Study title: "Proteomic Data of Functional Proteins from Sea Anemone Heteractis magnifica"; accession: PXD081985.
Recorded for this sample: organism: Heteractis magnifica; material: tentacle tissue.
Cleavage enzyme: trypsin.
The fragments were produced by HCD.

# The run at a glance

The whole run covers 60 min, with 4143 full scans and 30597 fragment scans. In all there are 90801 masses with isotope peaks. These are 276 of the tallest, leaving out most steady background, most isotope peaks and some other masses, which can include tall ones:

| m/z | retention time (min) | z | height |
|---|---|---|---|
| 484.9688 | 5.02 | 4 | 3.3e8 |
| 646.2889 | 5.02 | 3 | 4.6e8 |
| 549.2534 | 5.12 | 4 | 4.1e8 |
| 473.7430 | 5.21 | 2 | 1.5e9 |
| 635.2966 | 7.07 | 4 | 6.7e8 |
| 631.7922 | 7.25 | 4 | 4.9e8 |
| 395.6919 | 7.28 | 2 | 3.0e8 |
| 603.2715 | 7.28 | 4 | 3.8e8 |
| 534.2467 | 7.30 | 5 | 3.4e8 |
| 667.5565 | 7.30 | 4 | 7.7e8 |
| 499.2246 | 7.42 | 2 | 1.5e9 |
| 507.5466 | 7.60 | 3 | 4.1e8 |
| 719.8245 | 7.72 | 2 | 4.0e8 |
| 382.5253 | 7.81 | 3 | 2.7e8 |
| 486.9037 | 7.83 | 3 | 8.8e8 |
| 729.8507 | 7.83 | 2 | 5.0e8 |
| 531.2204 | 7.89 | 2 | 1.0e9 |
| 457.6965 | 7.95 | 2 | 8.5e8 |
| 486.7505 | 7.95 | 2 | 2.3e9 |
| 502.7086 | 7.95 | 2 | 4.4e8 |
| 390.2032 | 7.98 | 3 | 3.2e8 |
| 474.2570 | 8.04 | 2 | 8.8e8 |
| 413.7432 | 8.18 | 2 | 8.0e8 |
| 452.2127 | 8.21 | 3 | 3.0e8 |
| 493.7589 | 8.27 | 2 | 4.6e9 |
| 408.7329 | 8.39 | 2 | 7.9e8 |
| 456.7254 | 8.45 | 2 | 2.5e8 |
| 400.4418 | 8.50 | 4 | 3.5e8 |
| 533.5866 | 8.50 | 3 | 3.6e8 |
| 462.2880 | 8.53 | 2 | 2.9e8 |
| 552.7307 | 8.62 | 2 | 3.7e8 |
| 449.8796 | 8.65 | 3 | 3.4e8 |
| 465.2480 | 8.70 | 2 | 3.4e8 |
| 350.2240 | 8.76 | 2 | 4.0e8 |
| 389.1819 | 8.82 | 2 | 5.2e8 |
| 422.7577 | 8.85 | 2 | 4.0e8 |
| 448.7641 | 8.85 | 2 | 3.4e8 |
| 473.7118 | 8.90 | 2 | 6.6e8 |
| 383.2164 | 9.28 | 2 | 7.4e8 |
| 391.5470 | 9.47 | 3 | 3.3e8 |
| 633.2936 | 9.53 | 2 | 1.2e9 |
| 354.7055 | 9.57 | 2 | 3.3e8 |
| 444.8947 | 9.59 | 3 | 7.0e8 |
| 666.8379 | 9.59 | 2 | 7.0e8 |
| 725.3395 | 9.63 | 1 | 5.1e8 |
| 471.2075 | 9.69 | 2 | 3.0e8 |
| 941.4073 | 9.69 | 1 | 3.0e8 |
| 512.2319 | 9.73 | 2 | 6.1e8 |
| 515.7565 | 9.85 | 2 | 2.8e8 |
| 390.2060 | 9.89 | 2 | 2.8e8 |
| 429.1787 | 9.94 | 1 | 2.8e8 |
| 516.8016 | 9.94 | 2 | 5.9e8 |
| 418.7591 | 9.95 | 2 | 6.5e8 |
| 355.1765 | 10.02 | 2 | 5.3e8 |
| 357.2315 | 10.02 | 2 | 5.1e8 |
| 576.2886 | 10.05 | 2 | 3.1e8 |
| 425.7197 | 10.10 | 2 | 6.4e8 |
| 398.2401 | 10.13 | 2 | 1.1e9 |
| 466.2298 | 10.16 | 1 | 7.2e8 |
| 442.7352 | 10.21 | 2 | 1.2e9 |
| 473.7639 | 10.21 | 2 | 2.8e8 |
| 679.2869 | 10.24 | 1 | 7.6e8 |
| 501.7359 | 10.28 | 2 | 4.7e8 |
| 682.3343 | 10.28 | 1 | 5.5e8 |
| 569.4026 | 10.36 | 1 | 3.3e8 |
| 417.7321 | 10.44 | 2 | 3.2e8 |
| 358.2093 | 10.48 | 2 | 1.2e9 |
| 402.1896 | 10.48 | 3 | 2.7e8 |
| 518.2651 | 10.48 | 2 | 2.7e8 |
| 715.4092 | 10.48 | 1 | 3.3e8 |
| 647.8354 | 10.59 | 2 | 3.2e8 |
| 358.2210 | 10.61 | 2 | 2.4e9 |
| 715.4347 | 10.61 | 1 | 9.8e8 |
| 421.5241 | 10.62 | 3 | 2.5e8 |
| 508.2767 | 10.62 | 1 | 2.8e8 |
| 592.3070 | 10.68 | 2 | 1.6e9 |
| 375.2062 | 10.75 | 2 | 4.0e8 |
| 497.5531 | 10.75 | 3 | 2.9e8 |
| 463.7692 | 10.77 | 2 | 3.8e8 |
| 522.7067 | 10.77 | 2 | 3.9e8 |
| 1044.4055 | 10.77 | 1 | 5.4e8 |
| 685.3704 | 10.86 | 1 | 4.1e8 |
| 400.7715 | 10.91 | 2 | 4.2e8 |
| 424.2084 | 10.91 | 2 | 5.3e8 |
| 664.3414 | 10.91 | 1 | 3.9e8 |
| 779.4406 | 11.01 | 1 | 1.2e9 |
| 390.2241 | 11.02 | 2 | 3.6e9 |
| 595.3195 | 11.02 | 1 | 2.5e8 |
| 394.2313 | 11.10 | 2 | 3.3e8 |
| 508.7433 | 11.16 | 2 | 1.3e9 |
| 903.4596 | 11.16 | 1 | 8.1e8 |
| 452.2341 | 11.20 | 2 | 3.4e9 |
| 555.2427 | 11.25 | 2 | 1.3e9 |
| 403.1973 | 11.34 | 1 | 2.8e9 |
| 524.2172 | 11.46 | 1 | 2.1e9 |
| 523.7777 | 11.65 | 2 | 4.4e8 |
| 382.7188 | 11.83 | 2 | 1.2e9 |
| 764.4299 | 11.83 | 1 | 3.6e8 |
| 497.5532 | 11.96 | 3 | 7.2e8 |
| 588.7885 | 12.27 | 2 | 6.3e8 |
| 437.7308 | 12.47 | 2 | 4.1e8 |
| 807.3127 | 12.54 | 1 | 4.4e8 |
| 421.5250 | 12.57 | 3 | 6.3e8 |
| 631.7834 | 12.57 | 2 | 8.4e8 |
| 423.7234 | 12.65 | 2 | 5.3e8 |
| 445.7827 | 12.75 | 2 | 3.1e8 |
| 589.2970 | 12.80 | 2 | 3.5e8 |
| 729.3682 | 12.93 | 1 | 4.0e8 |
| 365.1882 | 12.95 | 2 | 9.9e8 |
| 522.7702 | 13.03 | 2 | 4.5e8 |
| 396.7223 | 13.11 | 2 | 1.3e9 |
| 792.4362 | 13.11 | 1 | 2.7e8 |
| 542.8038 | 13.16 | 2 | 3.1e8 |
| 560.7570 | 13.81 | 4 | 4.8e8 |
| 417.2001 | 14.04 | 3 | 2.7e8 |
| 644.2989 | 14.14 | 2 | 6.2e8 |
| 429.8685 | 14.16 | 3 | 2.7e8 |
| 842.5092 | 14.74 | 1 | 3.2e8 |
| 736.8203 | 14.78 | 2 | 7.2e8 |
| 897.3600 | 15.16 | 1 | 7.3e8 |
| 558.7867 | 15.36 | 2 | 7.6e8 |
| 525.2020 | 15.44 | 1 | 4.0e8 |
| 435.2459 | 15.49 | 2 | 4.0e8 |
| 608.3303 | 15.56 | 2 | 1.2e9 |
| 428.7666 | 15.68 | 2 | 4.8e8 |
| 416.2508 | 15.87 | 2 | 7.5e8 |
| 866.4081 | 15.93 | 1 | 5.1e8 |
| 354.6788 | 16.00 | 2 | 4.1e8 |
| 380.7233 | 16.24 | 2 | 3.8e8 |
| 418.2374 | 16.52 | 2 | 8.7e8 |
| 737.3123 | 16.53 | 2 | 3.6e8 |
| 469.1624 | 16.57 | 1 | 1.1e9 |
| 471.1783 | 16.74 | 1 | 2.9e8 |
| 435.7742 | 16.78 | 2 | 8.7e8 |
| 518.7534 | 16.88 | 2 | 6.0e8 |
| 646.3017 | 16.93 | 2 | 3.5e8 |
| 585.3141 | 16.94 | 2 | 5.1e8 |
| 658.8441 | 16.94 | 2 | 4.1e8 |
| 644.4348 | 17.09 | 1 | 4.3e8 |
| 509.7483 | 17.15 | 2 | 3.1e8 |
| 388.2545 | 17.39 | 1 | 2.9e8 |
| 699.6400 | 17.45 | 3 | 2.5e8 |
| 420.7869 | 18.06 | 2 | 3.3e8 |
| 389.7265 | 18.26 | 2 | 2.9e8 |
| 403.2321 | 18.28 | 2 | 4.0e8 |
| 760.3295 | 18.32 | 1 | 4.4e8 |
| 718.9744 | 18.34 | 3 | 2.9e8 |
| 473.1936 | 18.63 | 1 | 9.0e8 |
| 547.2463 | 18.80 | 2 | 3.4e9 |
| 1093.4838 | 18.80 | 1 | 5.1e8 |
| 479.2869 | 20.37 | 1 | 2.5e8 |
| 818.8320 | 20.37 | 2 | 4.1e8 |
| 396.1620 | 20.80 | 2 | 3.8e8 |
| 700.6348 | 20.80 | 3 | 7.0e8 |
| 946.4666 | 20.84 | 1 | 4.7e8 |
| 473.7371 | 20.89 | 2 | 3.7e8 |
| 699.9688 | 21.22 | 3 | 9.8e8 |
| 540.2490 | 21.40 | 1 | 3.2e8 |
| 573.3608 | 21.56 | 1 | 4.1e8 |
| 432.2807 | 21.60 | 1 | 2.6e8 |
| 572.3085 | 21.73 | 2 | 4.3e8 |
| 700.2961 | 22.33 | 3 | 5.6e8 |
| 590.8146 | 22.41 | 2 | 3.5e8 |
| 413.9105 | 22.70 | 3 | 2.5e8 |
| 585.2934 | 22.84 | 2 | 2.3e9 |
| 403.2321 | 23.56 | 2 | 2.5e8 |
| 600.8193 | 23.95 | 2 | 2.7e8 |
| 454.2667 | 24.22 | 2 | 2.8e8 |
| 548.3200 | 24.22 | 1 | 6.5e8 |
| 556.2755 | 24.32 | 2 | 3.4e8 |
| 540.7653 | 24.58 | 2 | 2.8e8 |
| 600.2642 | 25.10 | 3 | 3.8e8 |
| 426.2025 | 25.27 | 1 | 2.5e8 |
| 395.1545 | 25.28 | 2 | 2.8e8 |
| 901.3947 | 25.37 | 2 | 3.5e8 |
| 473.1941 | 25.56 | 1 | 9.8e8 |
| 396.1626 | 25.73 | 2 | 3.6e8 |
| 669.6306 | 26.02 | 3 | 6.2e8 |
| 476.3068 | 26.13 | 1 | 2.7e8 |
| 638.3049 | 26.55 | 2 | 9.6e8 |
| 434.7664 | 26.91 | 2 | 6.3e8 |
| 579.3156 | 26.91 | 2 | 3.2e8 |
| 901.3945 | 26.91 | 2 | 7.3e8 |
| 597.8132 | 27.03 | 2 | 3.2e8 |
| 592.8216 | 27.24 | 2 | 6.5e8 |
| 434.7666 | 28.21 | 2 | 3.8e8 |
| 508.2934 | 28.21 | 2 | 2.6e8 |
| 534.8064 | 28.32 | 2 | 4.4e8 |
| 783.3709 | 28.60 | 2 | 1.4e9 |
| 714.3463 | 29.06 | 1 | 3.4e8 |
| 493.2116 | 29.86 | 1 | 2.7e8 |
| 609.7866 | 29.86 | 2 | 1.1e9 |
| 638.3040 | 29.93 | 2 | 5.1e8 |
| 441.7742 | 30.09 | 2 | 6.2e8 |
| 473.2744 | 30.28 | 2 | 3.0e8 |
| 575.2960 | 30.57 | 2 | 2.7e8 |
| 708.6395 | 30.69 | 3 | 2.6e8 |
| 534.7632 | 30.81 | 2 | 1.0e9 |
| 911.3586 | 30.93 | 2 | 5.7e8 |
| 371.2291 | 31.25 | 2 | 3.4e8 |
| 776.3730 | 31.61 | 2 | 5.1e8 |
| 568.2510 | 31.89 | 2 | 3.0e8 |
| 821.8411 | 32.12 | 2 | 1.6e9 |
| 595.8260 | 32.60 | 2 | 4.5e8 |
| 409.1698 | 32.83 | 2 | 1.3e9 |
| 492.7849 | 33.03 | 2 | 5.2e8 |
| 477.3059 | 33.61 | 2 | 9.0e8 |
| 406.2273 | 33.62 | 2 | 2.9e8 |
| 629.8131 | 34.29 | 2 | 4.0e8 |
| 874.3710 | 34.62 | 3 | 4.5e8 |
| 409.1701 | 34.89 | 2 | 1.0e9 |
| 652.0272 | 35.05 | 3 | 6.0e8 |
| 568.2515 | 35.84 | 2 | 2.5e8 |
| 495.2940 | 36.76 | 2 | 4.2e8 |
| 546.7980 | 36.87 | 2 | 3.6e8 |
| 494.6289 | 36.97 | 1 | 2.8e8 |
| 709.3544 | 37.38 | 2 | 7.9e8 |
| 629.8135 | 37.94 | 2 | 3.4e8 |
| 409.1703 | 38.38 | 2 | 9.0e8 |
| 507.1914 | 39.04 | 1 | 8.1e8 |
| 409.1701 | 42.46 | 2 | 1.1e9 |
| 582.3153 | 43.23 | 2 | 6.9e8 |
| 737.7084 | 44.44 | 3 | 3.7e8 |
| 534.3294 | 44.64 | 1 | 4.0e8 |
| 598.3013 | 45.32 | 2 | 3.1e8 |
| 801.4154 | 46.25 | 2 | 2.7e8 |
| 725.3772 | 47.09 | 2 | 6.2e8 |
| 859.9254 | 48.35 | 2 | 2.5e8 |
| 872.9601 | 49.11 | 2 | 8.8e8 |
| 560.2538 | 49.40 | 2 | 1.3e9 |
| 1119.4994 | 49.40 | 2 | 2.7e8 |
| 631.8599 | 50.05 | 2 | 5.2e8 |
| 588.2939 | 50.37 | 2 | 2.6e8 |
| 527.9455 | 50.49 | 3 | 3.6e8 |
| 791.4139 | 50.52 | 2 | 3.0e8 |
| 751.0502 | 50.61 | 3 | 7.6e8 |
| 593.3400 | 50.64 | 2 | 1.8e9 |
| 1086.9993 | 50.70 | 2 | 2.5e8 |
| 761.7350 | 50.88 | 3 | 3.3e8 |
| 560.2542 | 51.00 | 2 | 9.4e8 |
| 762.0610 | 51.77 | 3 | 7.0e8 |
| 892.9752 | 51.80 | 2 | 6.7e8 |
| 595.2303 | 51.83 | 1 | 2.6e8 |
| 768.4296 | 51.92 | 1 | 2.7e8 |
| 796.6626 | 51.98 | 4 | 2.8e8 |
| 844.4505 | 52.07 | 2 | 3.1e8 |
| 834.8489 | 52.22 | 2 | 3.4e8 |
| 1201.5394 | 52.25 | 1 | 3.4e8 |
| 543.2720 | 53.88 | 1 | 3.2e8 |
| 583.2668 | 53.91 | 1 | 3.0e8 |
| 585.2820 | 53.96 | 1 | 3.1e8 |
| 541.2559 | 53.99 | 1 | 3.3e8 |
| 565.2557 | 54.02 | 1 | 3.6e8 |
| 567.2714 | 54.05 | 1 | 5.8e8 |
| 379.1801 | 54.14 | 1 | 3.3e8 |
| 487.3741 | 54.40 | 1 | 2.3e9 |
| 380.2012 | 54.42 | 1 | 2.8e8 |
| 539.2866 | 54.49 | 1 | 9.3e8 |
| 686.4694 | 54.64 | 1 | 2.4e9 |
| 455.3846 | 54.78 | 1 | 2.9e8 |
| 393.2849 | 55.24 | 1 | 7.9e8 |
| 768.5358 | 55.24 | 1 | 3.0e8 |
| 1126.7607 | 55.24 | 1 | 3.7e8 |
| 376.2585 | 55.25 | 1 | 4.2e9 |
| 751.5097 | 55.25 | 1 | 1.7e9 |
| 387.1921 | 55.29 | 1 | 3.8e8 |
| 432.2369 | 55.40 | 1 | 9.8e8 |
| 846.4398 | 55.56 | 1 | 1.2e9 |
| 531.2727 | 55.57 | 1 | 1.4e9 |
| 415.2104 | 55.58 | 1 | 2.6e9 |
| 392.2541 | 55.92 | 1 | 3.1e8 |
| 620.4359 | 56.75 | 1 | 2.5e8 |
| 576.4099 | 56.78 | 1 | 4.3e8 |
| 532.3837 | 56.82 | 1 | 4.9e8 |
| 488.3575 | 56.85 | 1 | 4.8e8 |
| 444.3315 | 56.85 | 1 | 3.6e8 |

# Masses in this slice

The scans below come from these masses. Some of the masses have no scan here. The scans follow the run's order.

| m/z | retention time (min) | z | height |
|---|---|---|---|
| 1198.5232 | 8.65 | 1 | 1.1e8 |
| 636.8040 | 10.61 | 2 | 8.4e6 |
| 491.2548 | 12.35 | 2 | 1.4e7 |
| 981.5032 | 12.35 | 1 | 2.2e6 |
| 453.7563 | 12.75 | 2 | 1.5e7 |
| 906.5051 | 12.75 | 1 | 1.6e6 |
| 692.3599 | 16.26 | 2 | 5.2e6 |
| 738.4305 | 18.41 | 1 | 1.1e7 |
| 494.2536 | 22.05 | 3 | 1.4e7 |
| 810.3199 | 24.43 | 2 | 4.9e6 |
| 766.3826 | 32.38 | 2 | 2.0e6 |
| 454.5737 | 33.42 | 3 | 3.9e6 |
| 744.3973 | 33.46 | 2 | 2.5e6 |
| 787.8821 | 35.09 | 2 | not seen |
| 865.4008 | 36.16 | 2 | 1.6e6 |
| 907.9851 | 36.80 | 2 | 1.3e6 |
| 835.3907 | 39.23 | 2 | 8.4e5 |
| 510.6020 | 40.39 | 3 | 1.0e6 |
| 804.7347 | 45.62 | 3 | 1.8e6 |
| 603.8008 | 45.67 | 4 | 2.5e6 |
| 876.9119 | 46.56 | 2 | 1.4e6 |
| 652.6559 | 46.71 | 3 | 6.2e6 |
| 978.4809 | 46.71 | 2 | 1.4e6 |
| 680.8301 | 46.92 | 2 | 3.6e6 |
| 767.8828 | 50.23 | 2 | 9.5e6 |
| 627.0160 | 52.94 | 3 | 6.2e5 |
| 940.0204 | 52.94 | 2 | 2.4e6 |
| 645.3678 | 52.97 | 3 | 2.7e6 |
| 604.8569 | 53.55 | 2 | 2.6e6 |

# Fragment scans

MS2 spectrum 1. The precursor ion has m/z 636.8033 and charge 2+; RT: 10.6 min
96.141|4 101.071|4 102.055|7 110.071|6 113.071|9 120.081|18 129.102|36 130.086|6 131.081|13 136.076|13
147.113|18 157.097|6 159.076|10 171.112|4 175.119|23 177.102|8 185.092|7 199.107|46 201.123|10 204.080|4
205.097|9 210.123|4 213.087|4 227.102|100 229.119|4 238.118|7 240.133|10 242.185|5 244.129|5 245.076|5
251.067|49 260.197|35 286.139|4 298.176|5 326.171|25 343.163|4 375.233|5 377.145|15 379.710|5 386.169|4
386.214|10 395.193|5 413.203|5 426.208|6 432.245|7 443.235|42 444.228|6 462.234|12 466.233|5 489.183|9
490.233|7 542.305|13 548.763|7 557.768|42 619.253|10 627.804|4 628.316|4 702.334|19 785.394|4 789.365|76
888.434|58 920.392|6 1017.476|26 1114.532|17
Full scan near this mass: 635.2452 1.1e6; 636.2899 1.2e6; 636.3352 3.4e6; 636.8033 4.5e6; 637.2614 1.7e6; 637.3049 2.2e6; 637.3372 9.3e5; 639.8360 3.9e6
Interpreted peaks:
  102.06 immonium E
  129.10 internal-VG-CO
  131.08 a2
  157.10 internal-VG
  159.08 b2
  171.11 internal-TP-CO
  175.12 y1
  199.11 internal-TP
  201.12 internal-EV-CO
  227.10 internal-PE
  229.12 internal-EV
  238.12 b3-H2O
  326.17 internal-PEV
  386.21 y3
  413.20 internal-PEVS
  426.21 y4-NH3
  443.24 y4
  466.23 b5-H2O
  542.31 y5
  548.76 y10-H2O^2+
  557.77 y10^2+
  627.80 precursor-H2O^2+
  702.33 y6
  789.37 y7
  888.43 y8
  1017.48 y9
  1114.53 y10
Candidates:
#1 GTPEVSC[Carbamidomethyl]VGPNR 99%

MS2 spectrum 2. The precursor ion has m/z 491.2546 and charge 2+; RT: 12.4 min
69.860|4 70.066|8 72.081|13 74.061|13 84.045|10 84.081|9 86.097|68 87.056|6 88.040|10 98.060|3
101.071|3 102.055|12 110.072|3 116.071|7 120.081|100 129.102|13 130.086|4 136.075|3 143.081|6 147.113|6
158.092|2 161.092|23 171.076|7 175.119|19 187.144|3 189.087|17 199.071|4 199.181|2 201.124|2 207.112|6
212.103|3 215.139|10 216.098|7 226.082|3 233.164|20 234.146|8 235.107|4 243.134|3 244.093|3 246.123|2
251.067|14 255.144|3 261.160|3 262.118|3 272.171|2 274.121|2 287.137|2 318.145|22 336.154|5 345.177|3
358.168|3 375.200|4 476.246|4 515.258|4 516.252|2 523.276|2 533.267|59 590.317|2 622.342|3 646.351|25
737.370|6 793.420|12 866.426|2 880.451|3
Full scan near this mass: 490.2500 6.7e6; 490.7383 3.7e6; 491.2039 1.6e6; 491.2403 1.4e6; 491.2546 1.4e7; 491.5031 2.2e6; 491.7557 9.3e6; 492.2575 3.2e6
Interpreted peaks:
  74.06 a1
  84.05 immonium E-H2O
  86.10 immonium L/I
  102.06 immonium E
  120.08 immonium F
  158.09 y1-NH3
  161.09 a2
  171.08 b2-H2O
  175.12 y1
  189.09 b2
  207.11 internal-SF-CO
  233.16 internal-FI-CO
  235.11 internal-SF
  261.16 internal-FI
  287.14 y2-NH3
  318.15 b3-H2O
  336.15 b3
  358.17 y3-NH3
  375.20 y3
  476.25 y4
  515.26 y5-H2O
  533.27 y5
  646.35 y6
  793.42 y7
  880.45 y8
Candidates:
#1 TSFIGTAER 99%

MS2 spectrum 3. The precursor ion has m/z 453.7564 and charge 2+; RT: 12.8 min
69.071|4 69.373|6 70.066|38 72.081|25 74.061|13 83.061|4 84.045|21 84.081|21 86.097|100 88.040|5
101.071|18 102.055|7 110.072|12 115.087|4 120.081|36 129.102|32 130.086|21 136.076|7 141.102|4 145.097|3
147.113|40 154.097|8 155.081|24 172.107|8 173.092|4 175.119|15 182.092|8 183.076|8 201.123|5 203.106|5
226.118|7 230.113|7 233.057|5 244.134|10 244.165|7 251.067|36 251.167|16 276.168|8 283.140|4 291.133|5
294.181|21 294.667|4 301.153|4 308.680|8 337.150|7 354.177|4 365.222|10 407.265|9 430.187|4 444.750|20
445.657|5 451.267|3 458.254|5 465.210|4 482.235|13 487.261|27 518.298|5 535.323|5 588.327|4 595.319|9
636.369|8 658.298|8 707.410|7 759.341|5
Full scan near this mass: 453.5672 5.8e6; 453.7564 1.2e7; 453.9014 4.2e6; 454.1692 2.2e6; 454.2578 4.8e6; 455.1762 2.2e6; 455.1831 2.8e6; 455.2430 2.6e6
Interpreted peaks:
  74.06 immonium T
  84.05 immonium Q-NH3
  84.08 immonium K-NH3
  86.10 immonium L/I
  101.07 a1
  120.08 immonium F
  129.10 y1-H2O
  130.09 y1-NH3
  145.10 internal-AT-CO
  147.11 y1
  155.08 internal-AT-H2O
  172.11 a2
  173.09 internal-AT
  182.09 b2-H2O
  183.08 b2-NH3
  230.11 internal-TQ
  276.17 y2-H2O
  283.14 internal-ATQ-H2O
  294.18 y2
  301.15 internal-ATQ
  354.18 b4-H2O
  407.27 y3
  444.75 precursor-H2O^2+
  482.24 b5-H2O
  518.30 y4-NH3
  535.32 y4
  595.32 b6-H2O
  636.37 y5
  707.41 y6
Candidates:
#1 QAATQLFK 99%

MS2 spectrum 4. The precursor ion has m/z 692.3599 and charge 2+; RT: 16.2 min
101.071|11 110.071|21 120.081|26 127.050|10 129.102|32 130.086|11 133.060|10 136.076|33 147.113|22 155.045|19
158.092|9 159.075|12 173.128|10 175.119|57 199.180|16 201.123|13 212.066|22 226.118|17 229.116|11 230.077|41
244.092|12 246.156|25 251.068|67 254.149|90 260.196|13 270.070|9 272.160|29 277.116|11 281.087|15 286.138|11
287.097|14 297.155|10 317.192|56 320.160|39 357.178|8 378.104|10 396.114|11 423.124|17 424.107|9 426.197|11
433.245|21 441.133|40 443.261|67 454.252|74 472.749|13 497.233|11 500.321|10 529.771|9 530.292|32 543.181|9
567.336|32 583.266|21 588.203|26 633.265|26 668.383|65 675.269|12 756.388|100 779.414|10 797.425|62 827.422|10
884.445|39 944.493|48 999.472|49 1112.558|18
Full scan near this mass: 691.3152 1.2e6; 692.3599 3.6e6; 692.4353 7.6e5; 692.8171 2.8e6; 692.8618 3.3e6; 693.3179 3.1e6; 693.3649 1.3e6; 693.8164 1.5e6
Interpreted peaks:
  101.07 immonium Q
  129.10 y1-H2O
  130.09 y1-NH3
  147.11 y1
  159.08 b2
  201.12 y2-NH3
  226.12 internal-GAP
  244.09 internal-DGA
  254.15 b3-H2O
  272.16 b3
  286.14 internal-IDG
  297.16 internal-PQA
  357.18 internal-IDGA
  443.26 y4
  530.29 y5
  756.39 y7
  827.42 y8
  884.45 y9
  999.47 y10
  1112.56 y11
Candidates:
#1 ASIIDGAPESPQAK 99%

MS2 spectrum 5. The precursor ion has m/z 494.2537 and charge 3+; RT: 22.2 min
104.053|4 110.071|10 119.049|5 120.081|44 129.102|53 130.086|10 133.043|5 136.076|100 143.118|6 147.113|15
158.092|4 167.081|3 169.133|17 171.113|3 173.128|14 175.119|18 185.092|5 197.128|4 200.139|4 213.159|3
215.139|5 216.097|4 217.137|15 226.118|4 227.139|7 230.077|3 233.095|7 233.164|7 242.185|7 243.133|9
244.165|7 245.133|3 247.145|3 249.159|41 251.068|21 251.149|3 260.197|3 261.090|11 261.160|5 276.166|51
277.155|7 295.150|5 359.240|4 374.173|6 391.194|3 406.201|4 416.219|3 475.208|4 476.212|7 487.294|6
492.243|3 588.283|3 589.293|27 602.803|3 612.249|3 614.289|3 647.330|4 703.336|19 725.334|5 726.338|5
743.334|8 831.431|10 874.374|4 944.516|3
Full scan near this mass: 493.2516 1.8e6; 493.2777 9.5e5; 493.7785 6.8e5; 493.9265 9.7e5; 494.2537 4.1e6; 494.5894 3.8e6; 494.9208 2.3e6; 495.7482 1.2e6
Interpreted peaks:
  104.05 immonium M
  136.08 immonium Y
  158.09 y1-NH3
  175.12 y1
  249.16 a2
  277.16 b2
  295.15 y5^2+
  374.17 internal-LEM
  391.19 y3
  406.20 b3
  416.22 y7^2+
  492.24 y4
  589.29 y5
  602.80 y10^2+
  703.34 y6
  831.43 y7
  944.52 y8
Candidates:
#1 YLEMIKNPTD[Methyl]SR 70%

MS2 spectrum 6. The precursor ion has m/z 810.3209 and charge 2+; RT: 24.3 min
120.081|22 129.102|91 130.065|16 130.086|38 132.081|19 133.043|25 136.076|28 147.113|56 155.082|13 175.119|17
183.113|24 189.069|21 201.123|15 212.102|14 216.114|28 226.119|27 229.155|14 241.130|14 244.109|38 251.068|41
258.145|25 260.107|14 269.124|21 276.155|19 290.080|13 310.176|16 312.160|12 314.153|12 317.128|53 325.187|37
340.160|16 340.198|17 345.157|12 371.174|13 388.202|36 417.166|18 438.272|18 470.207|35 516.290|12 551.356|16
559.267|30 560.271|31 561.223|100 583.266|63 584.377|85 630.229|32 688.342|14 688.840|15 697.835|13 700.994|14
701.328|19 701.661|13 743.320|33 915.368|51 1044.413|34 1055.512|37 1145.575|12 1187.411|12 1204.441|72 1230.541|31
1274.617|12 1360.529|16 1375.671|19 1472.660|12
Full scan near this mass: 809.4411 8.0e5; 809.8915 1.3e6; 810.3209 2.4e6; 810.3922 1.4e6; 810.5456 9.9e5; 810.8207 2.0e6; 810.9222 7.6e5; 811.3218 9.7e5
Interpreted peaks:
  129.10 y1-H2O
  130.09 y1-NH3
  133.04 immonium C(cam)
  136.08 immonium Y
  147.11 y1
  260.11 b3
  310.18 y2
  317.13 b4
  345.16 internal-GMGV
  470.21 y3
  743.32 y5
  915.37 y7
  1044.41 y8
  1187.41 y9-NH3
  1204.44 y9
  1360.53 y11
Candidates:
#1 AGMGVC[Carbamidomethyl]EGDLC[Carbamidomethyl]C[Carbamidomethyl]YK 99%

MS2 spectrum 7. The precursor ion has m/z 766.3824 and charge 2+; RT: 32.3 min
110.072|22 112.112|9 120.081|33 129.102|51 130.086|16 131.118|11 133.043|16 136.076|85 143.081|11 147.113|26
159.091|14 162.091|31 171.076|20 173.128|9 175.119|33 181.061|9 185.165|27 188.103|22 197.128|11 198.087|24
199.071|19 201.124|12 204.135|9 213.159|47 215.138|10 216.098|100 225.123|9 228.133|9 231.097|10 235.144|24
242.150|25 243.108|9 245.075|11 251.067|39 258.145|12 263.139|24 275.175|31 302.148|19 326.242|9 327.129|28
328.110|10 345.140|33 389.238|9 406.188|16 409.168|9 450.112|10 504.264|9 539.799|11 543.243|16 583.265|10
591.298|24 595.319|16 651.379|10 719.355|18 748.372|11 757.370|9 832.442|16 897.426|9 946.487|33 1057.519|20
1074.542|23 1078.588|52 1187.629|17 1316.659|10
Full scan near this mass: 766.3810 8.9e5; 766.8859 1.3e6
Interpreted peaks:
  129.10 y1-H2O
  130.09 y1-NH3
  147.11 y1
  188.10 a2
  198.09 b2-H2O
  199.07 b2-NH3
  216.10 b2
  258.15 y2-H2O
  327.13 b3-H2O
  328.11 b3-NH3
  345.14 b3
  389.24 y3
  504.26 y4
  591.30 y5
  719.36 y6
  757.37 precursor-H2O^2+
  832.44 y7
  946.49 y8
  1057.52 y9-NH3
  1074.54 y9
  1187.63 y10
  1316.66 y11
Candidates:
#1 NTEIQNLQSDLEK 99%

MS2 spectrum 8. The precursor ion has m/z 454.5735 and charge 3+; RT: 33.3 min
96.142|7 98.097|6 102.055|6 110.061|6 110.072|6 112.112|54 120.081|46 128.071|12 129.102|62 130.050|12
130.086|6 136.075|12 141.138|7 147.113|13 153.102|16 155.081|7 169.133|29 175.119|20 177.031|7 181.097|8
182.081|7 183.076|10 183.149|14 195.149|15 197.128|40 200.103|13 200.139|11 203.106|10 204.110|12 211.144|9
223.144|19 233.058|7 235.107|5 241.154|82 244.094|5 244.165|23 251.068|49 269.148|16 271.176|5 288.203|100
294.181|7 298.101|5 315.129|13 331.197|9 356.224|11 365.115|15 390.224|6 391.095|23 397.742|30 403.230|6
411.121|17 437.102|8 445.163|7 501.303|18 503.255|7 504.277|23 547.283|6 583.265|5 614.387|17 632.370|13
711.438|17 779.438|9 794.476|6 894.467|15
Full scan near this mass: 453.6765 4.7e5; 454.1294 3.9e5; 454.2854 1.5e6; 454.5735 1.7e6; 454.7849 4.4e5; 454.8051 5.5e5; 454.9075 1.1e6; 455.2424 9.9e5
Interpreted peaks:
  102.06 immonium E
  120.08 immonium F
  128.07 a1
  175.12 y1
  241.15 a2
  269.15 b2
  271.18 y2-NH3
  288.20 y2
  315.13 internal-AQD
  390.22 y6^2+
  403.23 y3
  503.26 y8-NH3^2+
  504.28 y4
  547.28 y9^2+
  583.27 b5
  632.37 y5
  779.44 y6
  894.47 y7
Candidates:
#1 [Delta:H(2)C(2)]-EIAQDFKTDLR 80%

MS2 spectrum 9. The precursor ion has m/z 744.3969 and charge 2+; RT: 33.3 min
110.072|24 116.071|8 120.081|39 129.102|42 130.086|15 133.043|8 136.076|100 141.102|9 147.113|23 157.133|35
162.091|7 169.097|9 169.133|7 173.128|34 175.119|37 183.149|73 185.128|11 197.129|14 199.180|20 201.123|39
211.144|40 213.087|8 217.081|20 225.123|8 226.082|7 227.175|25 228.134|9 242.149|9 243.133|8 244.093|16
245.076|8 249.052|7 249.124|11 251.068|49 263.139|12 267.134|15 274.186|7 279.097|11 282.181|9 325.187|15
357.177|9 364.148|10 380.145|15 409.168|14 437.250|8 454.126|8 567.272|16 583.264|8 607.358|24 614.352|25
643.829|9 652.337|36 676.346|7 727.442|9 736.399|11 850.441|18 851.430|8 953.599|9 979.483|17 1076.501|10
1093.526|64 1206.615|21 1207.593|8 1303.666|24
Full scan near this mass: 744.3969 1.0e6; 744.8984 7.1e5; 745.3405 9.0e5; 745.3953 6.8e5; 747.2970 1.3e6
Interpreted peaks:
  136.08 immonium Y
  157.13 a2
  175.12 y1
  185.13 b2
  274.19 y2
  282.18 b3
  325.19 internal-PLN
  357.18 internal-LNE
  437.25 y3
  607.36 y5
  652.34 y11^2+
  736.40 y6
  850.44 y7
  979.48 y8
  1076.50 y9-NH3
  1093.53 y9
  1206.62 y10
  1303.67 y11
Candidates:
#1 AIPLNENEGLYVR 99%

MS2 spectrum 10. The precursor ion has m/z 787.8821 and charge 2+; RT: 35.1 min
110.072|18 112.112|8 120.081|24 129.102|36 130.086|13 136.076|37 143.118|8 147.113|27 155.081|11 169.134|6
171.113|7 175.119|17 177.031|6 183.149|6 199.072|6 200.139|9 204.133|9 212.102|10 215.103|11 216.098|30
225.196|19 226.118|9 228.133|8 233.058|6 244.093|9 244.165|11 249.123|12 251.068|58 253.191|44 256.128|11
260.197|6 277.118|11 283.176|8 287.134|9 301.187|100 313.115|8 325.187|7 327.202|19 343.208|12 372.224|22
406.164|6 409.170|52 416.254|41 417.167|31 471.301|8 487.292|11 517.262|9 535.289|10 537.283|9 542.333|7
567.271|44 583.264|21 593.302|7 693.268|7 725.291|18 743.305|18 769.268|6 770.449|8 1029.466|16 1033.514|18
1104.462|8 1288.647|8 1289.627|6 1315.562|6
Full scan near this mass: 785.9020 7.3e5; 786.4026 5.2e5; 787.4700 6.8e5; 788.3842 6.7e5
Interpreted peaks:
  110.07 immonium H
  120.08 immonium F
  129.10 y1-H2O
  130.09 y1-NH3
  147.11 y1
  249.12 a2
  260.20 y2
  277.12 b2
  406.16 b3
  542.33 y5
  1104.46 b9
  1315.56 b11
Candidates:
#1 FEELDHFDAPNIK 70%

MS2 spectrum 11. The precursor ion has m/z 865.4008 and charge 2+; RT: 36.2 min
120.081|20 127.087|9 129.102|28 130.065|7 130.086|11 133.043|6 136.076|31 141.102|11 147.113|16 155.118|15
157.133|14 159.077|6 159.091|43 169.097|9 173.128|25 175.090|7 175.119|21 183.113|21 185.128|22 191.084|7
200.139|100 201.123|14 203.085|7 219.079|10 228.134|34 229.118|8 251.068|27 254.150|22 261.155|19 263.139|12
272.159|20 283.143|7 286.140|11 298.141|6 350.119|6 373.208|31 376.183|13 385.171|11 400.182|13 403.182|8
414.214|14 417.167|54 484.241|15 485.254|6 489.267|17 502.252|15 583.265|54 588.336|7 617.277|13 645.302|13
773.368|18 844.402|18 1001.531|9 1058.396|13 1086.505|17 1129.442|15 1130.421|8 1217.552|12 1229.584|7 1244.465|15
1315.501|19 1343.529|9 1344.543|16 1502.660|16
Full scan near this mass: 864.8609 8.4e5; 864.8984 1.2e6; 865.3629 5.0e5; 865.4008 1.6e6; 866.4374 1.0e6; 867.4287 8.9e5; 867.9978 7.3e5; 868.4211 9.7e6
Interpreted peaks:
  129.10 y1-H2O
  130.09 y1-NH3
  133.04 immonium C(cam)
  136.08 immonium Y
  147.11 y1
  157.13 a2
  185.13 b2
  254.15 b3-H2O
  261.16 y3
  272.16 b3
  376.18 y4
  489.27 y5
  588.34 y6
  1343.53 y12
  1344.54 y12 isotope
Candidates:
#1 LASLN[Deamidated]SDDC[Carbamidomethyl]YVLDGGK picked at isotope +2 90%

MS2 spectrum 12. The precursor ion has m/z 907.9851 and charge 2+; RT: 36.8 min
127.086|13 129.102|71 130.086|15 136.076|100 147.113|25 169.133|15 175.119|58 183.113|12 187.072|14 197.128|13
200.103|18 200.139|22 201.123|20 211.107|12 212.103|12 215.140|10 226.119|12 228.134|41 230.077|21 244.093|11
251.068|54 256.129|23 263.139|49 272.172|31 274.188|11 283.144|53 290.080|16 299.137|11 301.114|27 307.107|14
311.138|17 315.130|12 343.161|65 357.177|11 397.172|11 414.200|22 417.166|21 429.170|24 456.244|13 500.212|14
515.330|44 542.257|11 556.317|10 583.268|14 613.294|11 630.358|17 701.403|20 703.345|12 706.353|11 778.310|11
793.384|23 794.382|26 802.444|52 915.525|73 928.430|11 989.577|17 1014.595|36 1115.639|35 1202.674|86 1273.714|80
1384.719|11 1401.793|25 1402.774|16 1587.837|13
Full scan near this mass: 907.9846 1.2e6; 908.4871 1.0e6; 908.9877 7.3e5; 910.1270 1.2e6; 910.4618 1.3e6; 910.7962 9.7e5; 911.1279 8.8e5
Interpreted peaks:
  175.12 y1
  183.11 internal-TV-H2O
  187.07 internal-DA
  197.13 internal-IT-H2O
  200.10 internal-AQ
  200.14 a2
  201.12 internal-TV
  211.11 b2-NH3
  215.14 internal-IT
  228.13 b2
  230.08 internal-ND
  244.09 internal-DQ
  274.19 y2
  301.11 internal-NDA
  315.13 internal-DAQ
  343.16 b3
  357.18 internal-DQI
  397.17 b4-NH3
  414.20 b4
  429.17 internal-NDAQ
  456.24 internal-DQIV
  515.33 y4
  542.26 b5
  613.29 b6
  630.36 y5
  802.44 y7
  915.53 y8
  1014.60 y9
  1115.64 y10
  1202.67 y11
  1273.71 y12
  1587.84 y15
Candidates:
#1 INDAQASTVITADQIVR 99%

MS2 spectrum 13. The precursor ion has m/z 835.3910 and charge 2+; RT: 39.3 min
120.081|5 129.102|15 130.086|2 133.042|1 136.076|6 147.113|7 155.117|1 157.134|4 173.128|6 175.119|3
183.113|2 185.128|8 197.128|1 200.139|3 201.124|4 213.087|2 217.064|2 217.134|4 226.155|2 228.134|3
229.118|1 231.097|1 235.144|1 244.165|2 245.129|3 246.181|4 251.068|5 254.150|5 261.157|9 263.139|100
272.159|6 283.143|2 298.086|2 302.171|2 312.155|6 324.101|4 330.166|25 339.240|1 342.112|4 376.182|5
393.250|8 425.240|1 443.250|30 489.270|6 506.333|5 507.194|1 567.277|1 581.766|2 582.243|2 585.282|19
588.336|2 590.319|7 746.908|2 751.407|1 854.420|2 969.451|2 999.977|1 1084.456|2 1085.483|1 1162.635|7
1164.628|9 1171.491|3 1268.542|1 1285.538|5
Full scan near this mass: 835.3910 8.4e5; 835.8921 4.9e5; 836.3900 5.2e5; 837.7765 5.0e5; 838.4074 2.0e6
Interpreted peaks:
  129.10 y1-H2O
  130.09 y1-NH3
  136.08 immonium Y
  147.11 y1
  157.13 a2
  185.13 b2
  244.17 a3
  254.15 b3-H2O
  261.16 y3
  272.16 b3
  376.18 y4
  489.27 y5
  588.34 y6
  751.41 y7
  854.42 y8
  969.45 y9
  1084.46 y10
  1171.49 y11
  1285.54 y12
Candidates:
#1 LASLNSDDCYVLDGGK 99%

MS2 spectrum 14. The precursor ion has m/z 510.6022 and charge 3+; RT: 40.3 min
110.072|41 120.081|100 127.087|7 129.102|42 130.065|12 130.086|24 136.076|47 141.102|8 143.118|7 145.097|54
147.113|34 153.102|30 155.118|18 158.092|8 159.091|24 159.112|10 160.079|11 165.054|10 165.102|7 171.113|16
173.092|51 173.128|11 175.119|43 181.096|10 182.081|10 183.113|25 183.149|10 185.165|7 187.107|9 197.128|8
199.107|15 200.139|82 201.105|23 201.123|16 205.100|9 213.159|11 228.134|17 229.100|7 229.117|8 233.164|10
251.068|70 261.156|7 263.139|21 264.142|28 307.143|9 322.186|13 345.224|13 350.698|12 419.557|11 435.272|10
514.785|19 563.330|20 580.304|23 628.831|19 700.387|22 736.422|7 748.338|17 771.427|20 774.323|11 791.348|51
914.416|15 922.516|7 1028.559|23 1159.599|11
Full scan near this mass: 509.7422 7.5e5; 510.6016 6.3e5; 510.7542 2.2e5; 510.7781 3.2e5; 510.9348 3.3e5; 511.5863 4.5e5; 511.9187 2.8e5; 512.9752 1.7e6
Interpreted peaks:
  110.07 immonium H
  120.08 immonium F
  145.10 a2
  158.09 y1-NH3
  173.09 b2
  175.12 y1
  322.19 y2
  350.70 y5^2+
  419.56 y11^3+
  435.27 y3
  514.79 y9^2+
  563.33 y4
  580.30 y10^2+
  628.83 y11^2+
  700.39 y5
  771.43 y6
  1028.56 y9
  1159.60 y10
Candidates:
#1 TATPMGSLAHQIFR 99%

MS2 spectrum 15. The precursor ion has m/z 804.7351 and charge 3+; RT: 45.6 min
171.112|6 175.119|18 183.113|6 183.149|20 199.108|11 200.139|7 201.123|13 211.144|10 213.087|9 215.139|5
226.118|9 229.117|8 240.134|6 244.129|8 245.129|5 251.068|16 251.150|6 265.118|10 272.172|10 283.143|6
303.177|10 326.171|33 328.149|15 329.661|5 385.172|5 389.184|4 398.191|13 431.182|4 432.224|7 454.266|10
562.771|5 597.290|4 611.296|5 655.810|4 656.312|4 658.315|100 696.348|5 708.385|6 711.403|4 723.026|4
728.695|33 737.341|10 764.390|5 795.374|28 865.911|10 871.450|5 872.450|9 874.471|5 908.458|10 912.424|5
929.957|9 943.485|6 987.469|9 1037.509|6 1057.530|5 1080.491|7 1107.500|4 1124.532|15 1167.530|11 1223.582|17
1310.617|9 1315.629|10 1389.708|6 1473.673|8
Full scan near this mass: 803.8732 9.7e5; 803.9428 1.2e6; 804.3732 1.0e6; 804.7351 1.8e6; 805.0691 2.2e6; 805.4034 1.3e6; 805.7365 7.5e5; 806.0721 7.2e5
Interpreted peaks:
  175.12 y1
  183.15 internal-PL-CO
  201.12 a2
  211.14 internal-PL
  213.09 internal-DP
  229.12 b2
  244.13 internal-DK
  251.15 internal-LH
  303.18 y3
  326.17 b3
  329.66 y6^2+
  389.18 y7-H2O^2+
  398.19 y7^2+
  432.22 y4
  454.27 internal-PLDK
  562.77 y10^2+
  655.81 y11^2+
  656.31 y11^2+ isotope
  658.32 y6
  696.35 y18^3+
  728.70 y19^3+
  737.34 y12^2+
  795.37 y7
  865.91 y15^2+
  908.46 y8
  929.96 y16^2+
  987.47 y17^2+
  1037.51 y9
  1107.50 y10-NH3
  1124.53 y10
  1310.62 y11
  1473.67 y12
Candidates:
#1 LDPLDKGTVYWSELHPEEAGR 99%

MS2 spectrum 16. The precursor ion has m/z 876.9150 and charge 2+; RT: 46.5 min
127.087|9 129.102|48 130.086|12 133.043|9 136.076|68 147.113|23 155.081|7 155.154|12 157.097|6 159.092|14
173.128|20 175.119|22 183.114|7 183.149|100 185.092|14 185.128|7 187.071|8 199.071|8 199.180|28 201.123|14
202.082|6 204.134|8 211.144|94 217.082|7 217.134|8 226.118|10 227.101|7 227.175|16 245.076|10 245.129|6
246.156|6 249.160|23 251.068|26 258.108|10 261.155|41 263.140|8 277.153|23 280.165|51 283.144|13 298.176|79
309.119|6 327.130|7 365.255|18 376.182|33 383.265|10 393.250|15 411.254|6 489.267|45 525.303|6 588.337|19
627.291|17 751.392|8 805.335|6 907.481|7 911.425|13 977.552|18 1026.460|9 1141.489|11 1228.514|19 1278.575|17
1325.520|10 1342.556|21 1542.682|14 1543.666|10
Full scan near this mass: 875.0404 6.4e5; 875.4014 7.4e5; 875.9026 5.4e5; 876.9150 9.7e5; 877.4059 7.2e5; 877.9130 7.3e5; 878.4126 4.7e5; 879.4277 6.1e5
Compared with scan 13, this peptide measures about 83.05 Da heavier. Shared peaks include scan 13's y1, y3, y4, y5, y6 and y7.
Interpreted peaks:
  129.10 y1-H2O
  130.09 y1-NH3
  133.04 immonium C(cam)
  136.08 immonium Y
  147.11 y1
  173.13 internal-SL-CO
  183.11 internal-SL-H2O
  183.15 a2
  201.12 internal-SL
  202.08 internal-NS
  204.13 y2
  211.14 b2
  261.16 y3
  263.14 internal-YV
  280.17 b3-H2O
  298.18 b3
  376.18 y4
  393.25 b4-H2O
  489.27 y5
  525.30 b5
  588.34 y6
  751.39 y7
  911.43 y8
  1026.46 y9
  1141.49 y10
  1228.51 y11
  1325.52 y12-NH3
  1342.56 y12
  1542.68 y14
Candidates:
#1 [Delta:H(2)C(2)]-LASLNSDDC[Carbamidomethyl]YVLDGGK 85%

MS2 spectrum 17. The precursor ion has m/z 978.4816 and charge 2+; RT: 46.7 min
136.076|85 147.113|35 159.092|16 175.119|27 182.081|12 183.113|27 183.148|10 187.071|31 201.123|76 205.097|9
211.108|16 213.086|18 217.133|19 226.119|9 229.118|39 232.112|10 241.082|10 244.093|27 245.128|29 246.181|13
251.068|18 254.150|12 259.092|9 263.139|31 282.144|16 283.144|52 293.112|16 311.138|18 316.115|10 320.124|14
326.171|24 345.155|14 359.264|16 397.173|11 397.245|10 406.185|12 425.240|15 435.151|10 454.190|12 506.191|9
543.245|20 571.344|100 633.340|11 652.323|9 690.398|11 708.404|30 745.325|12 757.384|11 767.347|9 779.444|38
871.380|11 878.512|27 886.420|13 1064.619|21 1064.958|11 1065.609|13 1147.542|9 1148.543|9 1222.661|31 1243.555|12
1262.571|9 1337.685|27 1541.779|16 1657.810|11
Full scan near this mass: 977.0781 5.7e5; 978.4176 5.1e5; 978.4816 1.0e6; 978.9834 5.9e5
Interpreted peaks:
  147.11 y1
  159.09 immonium W
  187.07 internal-AD
  201.12 a2
  205.10 internal-GF
  211.11 b2-H2O
  213.09 internal-PD
  229.12 b2
  244.09 internal-ADG
  246.18 y2
  282.14 b3-H2O
  320.12 internal-DGF
  326.17 internal-PDL
  345.16 internal-GTW
  359.26 y3
  397.17 b4-H2O
  425.24 internal-PDLV
  435.15 internal-DGFD
  454.19 b5-H2O
  571.34 y5
  690.40 y6-H2O
  708.40 y6
  779.44 y7
  878.51 y8
  1222.66 y11
  1337.69 y12
  1541.78 y14
Candidates:
#1 EVADGFDGTWVAHPDLVK 99%

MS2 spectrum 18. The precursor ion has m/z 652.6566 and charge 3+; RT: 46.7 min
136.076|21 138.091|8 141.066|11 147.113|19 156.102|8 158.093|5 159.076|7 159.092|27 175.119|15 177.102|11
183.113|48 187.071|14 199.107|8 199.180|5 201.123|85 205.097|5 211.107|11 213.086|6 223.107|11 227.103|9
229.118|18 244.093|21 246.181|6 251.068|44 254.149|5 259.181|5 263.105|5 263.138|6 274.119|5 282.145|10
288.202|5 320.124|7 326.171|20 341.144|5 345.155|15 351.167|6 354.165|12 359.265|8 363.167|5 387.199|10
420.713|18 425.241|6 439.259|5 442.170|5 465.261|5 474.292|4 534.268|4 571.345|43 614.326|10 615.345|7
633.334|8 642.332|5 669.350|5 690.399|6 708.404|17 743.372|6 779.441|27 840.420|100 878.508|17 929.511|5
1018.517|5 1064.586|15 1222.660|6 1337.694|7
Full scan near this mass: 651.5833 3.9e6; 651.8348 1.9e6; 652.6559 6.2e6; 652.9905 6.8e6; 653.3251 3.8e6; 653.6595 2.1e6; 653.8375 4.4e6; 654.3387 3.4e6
Same neutral mass as scan 17, at another charge and at about the same time. The peaks in common include scan 17's y2, y3, y5, y6, y7, y8, y11 and y12.
Interpreted peaks:
  147.11 y1
  159.09 immonium W
  201.12 a2
  211.11 b2-H2O
  229.12 b2
  244.09 internal-ADG
  246.18 y2
  282.15 b3-H2O
  320.12 internal-DGF
  326.17 internal-PDL
  345.16 internal-GTW
  359.27 y3
  425.24 internal-PDLV
  474.29 y4
  571.35 y5
  669.35 y12^2+
  690.40 y6-H2O
  708.40 y6
  779.44 y7
  878.51 y8
  1064.59 y9
  1222.66 y11
  1337.69 y12
Candidates:
#1 EVADGFDGTWVAHPDLVK 99%

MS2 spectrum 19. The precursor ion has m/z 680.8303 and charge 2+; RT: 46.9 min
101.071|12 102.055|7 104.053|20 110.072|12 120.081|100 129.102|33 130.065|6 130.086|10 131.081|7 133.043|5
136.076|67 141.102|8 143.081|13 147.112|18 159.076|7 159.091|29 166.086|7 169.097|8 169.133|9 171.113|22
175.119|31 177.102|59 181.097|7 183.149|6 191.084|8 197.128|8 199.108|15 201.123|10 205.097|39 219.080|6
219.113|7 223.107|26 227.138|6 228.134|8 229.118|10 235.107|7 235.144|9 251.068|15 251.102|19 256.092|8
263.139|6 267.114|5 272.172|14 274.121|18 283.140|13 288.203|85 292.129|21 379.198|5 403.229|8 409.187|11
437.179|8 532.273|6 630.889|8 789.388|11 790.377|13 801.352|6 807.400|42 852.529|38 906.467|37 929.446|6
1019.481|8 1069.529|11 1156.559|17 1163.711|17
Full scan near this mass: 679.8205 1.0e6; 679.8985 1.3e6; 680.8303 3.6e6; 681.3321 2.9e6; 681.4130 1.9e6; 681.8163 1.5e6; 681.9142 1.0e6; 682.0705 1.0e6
Interpreted peaks:
  101.07 immonium Q
  102.06 immonium E
  120.08 immonium F
  136.08 immonium Y
  175.12 y1
  177.10 a2
  201.12 internal-DI-CO
  205.10 b2
  223.11 internal-SY-CO
  228.13 internal-VQ
  229.12 internal-DI
  235.11 internal-FS
  235.14 internal-YV-CO
  251.10 internal-SY
  263.14 internal-YV
  274.12 b3-H2O
  288.20 y2
  292.13 b3
  403.23 y3
  437.18 b4-H2O
  532.27 y4
  789.39 y6-H2O
  790.38 y6-NH3
  807.40 y6
  906.47 y7
  1069.53 y8
  1156.56 y9
Candidates:
#1 GFSYVQFEDIR 99%

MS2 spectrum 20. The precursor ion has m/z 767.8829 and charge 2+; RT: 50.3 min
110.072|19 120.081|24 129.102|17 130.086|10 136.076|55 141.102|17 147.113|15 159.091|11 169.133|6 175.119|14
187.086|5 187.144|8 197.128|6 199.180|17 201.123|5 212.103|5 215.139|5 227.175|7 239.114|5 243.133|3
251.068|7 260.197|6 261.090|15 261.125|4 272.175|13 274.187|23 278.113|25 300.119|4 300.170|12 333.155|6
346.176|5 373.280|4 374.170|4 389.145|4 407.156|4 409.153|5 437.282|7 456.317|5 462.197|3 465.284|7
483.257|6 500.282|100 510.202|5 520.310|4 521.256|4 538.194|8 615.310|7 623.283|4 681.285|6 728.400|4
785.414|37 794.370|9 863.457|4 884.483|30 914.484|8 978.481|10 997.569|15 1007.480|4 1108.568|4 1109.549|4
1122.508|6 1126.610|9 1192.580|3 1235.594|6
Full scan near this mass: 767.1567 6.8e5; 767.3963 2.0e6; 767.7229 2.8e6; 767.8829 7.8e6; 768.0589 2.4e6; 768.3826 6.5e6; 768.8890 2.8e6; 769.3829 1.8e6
Interpreted peaks: none made
Candidates: unidentified

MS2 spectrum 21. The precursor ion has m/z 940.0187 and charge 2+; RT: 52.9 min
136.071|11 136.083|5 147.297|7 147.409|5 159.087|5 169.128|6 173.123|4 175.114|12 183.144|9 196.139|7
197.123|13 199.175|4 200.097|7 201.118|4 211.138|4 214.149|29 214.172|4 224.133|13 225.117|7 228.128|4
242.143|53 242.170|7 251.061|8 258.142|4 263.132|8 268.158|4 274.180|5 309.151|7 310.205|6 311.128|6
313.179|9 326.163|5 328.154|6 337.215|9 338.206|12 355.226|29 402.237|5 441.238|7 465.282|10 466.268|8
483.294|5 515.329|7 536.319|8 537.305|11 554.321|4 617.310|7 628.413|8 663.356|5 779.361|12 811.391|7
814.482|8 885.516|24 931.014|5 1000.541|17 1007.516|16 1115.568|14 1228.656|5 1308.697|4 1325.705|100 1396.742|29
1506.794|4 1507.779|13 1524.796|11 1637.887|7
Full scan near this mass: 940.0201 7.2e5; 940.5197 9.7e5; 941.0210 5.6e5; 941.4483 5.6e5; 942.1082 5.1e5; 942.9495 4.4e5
Interpreted peaks:
  338.21 b3-NH3
  465.28 b4-H2O
  466.27 b4-NH3
  483.29 b4
  515.33 y4
  536.32 b5-H2O
  537.31 b5-NH3
  628.41 y5
  663.36 y12^2+
  814.48 y7
  885.52 y8
  931.01 precursor-H2O^2+
  1000.54 y9
  1115.57 y10
  1228.66 y11
  1325.71 y12
  1396.74 y13
  1506.79 y14-H2O
  1507.78 y14-NH3
  1524.80 y14
  1637.89 y15
Candidates:
#1 QLIQAPIDDAGEILQVR 99%

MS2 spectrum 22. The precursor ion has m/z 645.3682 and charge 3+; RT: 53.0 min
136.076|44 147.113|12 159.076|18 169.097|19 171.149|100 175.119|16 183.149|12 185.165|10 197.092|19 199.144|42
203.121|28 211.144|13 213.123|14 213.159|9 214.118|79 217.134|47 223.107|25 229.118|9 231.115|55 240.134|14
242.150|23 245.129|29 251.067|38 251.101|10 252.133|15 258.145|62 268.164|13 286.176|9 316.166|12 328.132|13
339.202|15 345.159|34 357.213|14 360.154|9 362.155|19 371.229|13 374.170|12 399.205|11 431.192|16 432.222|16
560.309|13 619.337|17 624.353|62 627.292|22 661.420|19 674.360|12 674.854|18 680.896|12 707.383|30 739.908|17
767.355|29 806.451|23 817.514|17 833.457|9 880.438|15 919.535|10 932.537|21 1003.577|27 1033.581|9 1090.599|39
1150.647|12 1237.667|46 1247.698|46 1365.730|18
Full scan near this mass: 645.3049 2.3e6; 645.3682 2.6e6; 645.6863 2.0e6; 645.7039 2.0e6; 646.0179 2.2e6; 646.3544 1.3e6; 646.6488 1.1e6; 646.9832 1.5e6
Interpreted peaks:
  171.15 a2
  175.12 y1
  199.14 b2
  240.13 internal-VSA-H2O
  258.15 internal-VSA
  268.16 b3-H2O
  286.18 b3
  339.20 b4-H2O
  357.21 b4
  371.23 internal-SAVL
  432.22 y3
  560.31 y4
  619.34 y10^2+
  674.36 y11-H2O^2+
  674.85 y11-NH3^2+
  707.38 y5
  739.91 y12^2+
  806.45 y6
  919.54 y7
  1033.58 y8
  1090.60 y9
  1237.67 y10
  1365.73 y11
Candidates:
#1 VVSAVLQFGNLVFKQER 99%

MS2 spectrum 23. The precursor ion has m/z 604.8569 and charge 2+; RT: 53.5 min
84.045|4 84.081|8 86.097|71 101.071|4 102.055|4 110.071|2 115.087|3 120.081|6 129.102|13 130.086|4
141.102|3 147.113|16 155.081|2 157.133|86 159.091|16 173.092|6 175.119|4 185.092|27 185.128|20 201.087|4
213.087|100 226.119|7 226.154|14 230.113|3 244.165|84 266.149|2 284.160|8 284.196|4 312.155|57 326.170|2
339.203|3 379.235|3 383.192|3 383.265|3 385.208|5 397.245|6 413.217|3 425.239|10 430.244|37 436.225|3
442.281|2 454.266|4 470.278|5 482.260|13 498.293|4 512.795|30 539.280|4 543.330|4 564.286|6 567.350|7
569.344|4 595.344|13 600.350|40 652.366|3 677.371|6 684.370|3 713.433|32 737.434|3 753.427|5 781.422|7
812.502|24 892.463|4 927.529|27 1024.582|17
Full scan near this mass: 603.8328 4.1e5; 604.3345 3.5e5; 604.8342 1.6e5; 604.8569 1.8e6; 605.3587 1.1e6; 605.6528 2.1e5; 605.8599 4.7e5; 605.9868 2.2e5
Interpreted peaks:
  84.08 immonium K-NH3
  86.10 immonium L/I
  129.10 y1-H2O
  130.09 y1-NH3
  147.11 y1
  157.13 a2
  159.09 immonium W
  185.09 internal-PD-CO
  185.13 b2
  213.09 internal-PD
  226.15 y2-H2O
  244.17 y2
  284.20 internal-LGI
  312.16 internal-PDV
  326.17 internal-LPD
  383.27 internal-VLGI
  385.21 internal-DVLG
  413.22 y3-NH3
  425.24 internal-LPDV
  430.24 y3
  470.28 internal-LGIW
  482.26 internal-PDVLG
  512.80 y9^2+
  543.33 y4
  595.34 internal-PDVLGI
  600.35 y5
  713.43 y6
  812.50 y7
  927.53 y8
  1024.58 y9
Candidates:
#1 ALPDVLGIWPK 99%

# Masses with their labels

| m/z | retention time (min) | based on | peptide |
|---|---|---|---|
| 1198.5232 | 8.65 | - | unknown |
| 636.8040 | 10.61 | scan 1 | GTPEVSC[Carbamidomethyl]VGPNR |
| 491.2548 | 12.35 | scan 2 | TSFIGTAER |
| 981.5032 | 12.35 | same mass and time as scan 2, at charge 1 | TSFIGTAER |
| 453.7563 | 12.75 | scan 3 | QAATQLFK |
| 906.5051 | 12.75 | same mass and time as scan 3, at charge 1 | QAATQLFK |
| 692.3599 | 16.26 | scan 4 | ASIIDGAPESPQAK |
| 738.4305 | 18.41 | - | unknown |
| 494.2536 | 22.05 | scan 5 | YLEMIKNPTD[Methyl]SR (uncertain) |
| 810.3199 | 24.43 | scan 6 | AGMGVC[Carbamidomethyl]EGDLC[Carbamidomethyl]C[Carbamidomethyl]YK |
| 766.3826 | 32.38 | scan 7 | NTEIQNLQSDLEK |
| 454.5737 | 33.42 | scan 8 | [Delta:H(2)C(2)]-EIAQDFKTDLR (uncertain) |
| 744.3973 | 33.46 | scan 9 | AIPLNENEGLYVR |
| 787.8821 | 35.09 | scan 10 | FEELDHFDAPNIK (uncertain) |
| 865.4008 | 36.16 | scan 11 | LASLN[Deamidated]SDDC[Carbamidomethyl]YVLDGGK picked at isotope +2 |
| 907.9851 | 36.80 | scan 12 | INDAQASTVITADQIVR |
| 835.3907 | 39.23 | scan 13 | LASLNSDDCYVLDGGK |
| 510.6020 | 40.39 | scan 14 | TATPMGSLAHQIFR |
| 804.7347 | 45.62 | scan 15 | LDPLDKGTVYWSELHPEEAGR |
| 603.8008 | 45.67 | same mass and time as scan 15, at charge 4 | LDPLDKGTVYWSELHPEEAGR |
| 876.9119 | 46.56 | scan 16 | [Delta:H(2)C(2)]-LASLNSDDC[Carbamidomethyl]YVLDGGK |
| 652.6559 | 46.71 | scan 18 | EVADGFDGTWVAHPDLVK |
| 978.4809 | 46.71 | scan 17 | EVADGFDGTWVAHPDLVK |
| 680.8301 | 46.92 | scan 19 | GFSYVQFEDIR |
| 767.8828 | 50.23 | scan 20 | unknown |
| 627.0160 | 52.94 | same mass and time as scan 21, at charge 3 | QLIQAPIDDAGEILQVR |
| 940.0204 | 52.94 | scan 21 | QLIQAPIDDAGEILQVR |
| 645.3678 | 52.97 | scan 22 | VVSAVLQFGNLVFKQER |
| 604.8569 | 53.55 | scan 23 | ALPDVLGIWPK |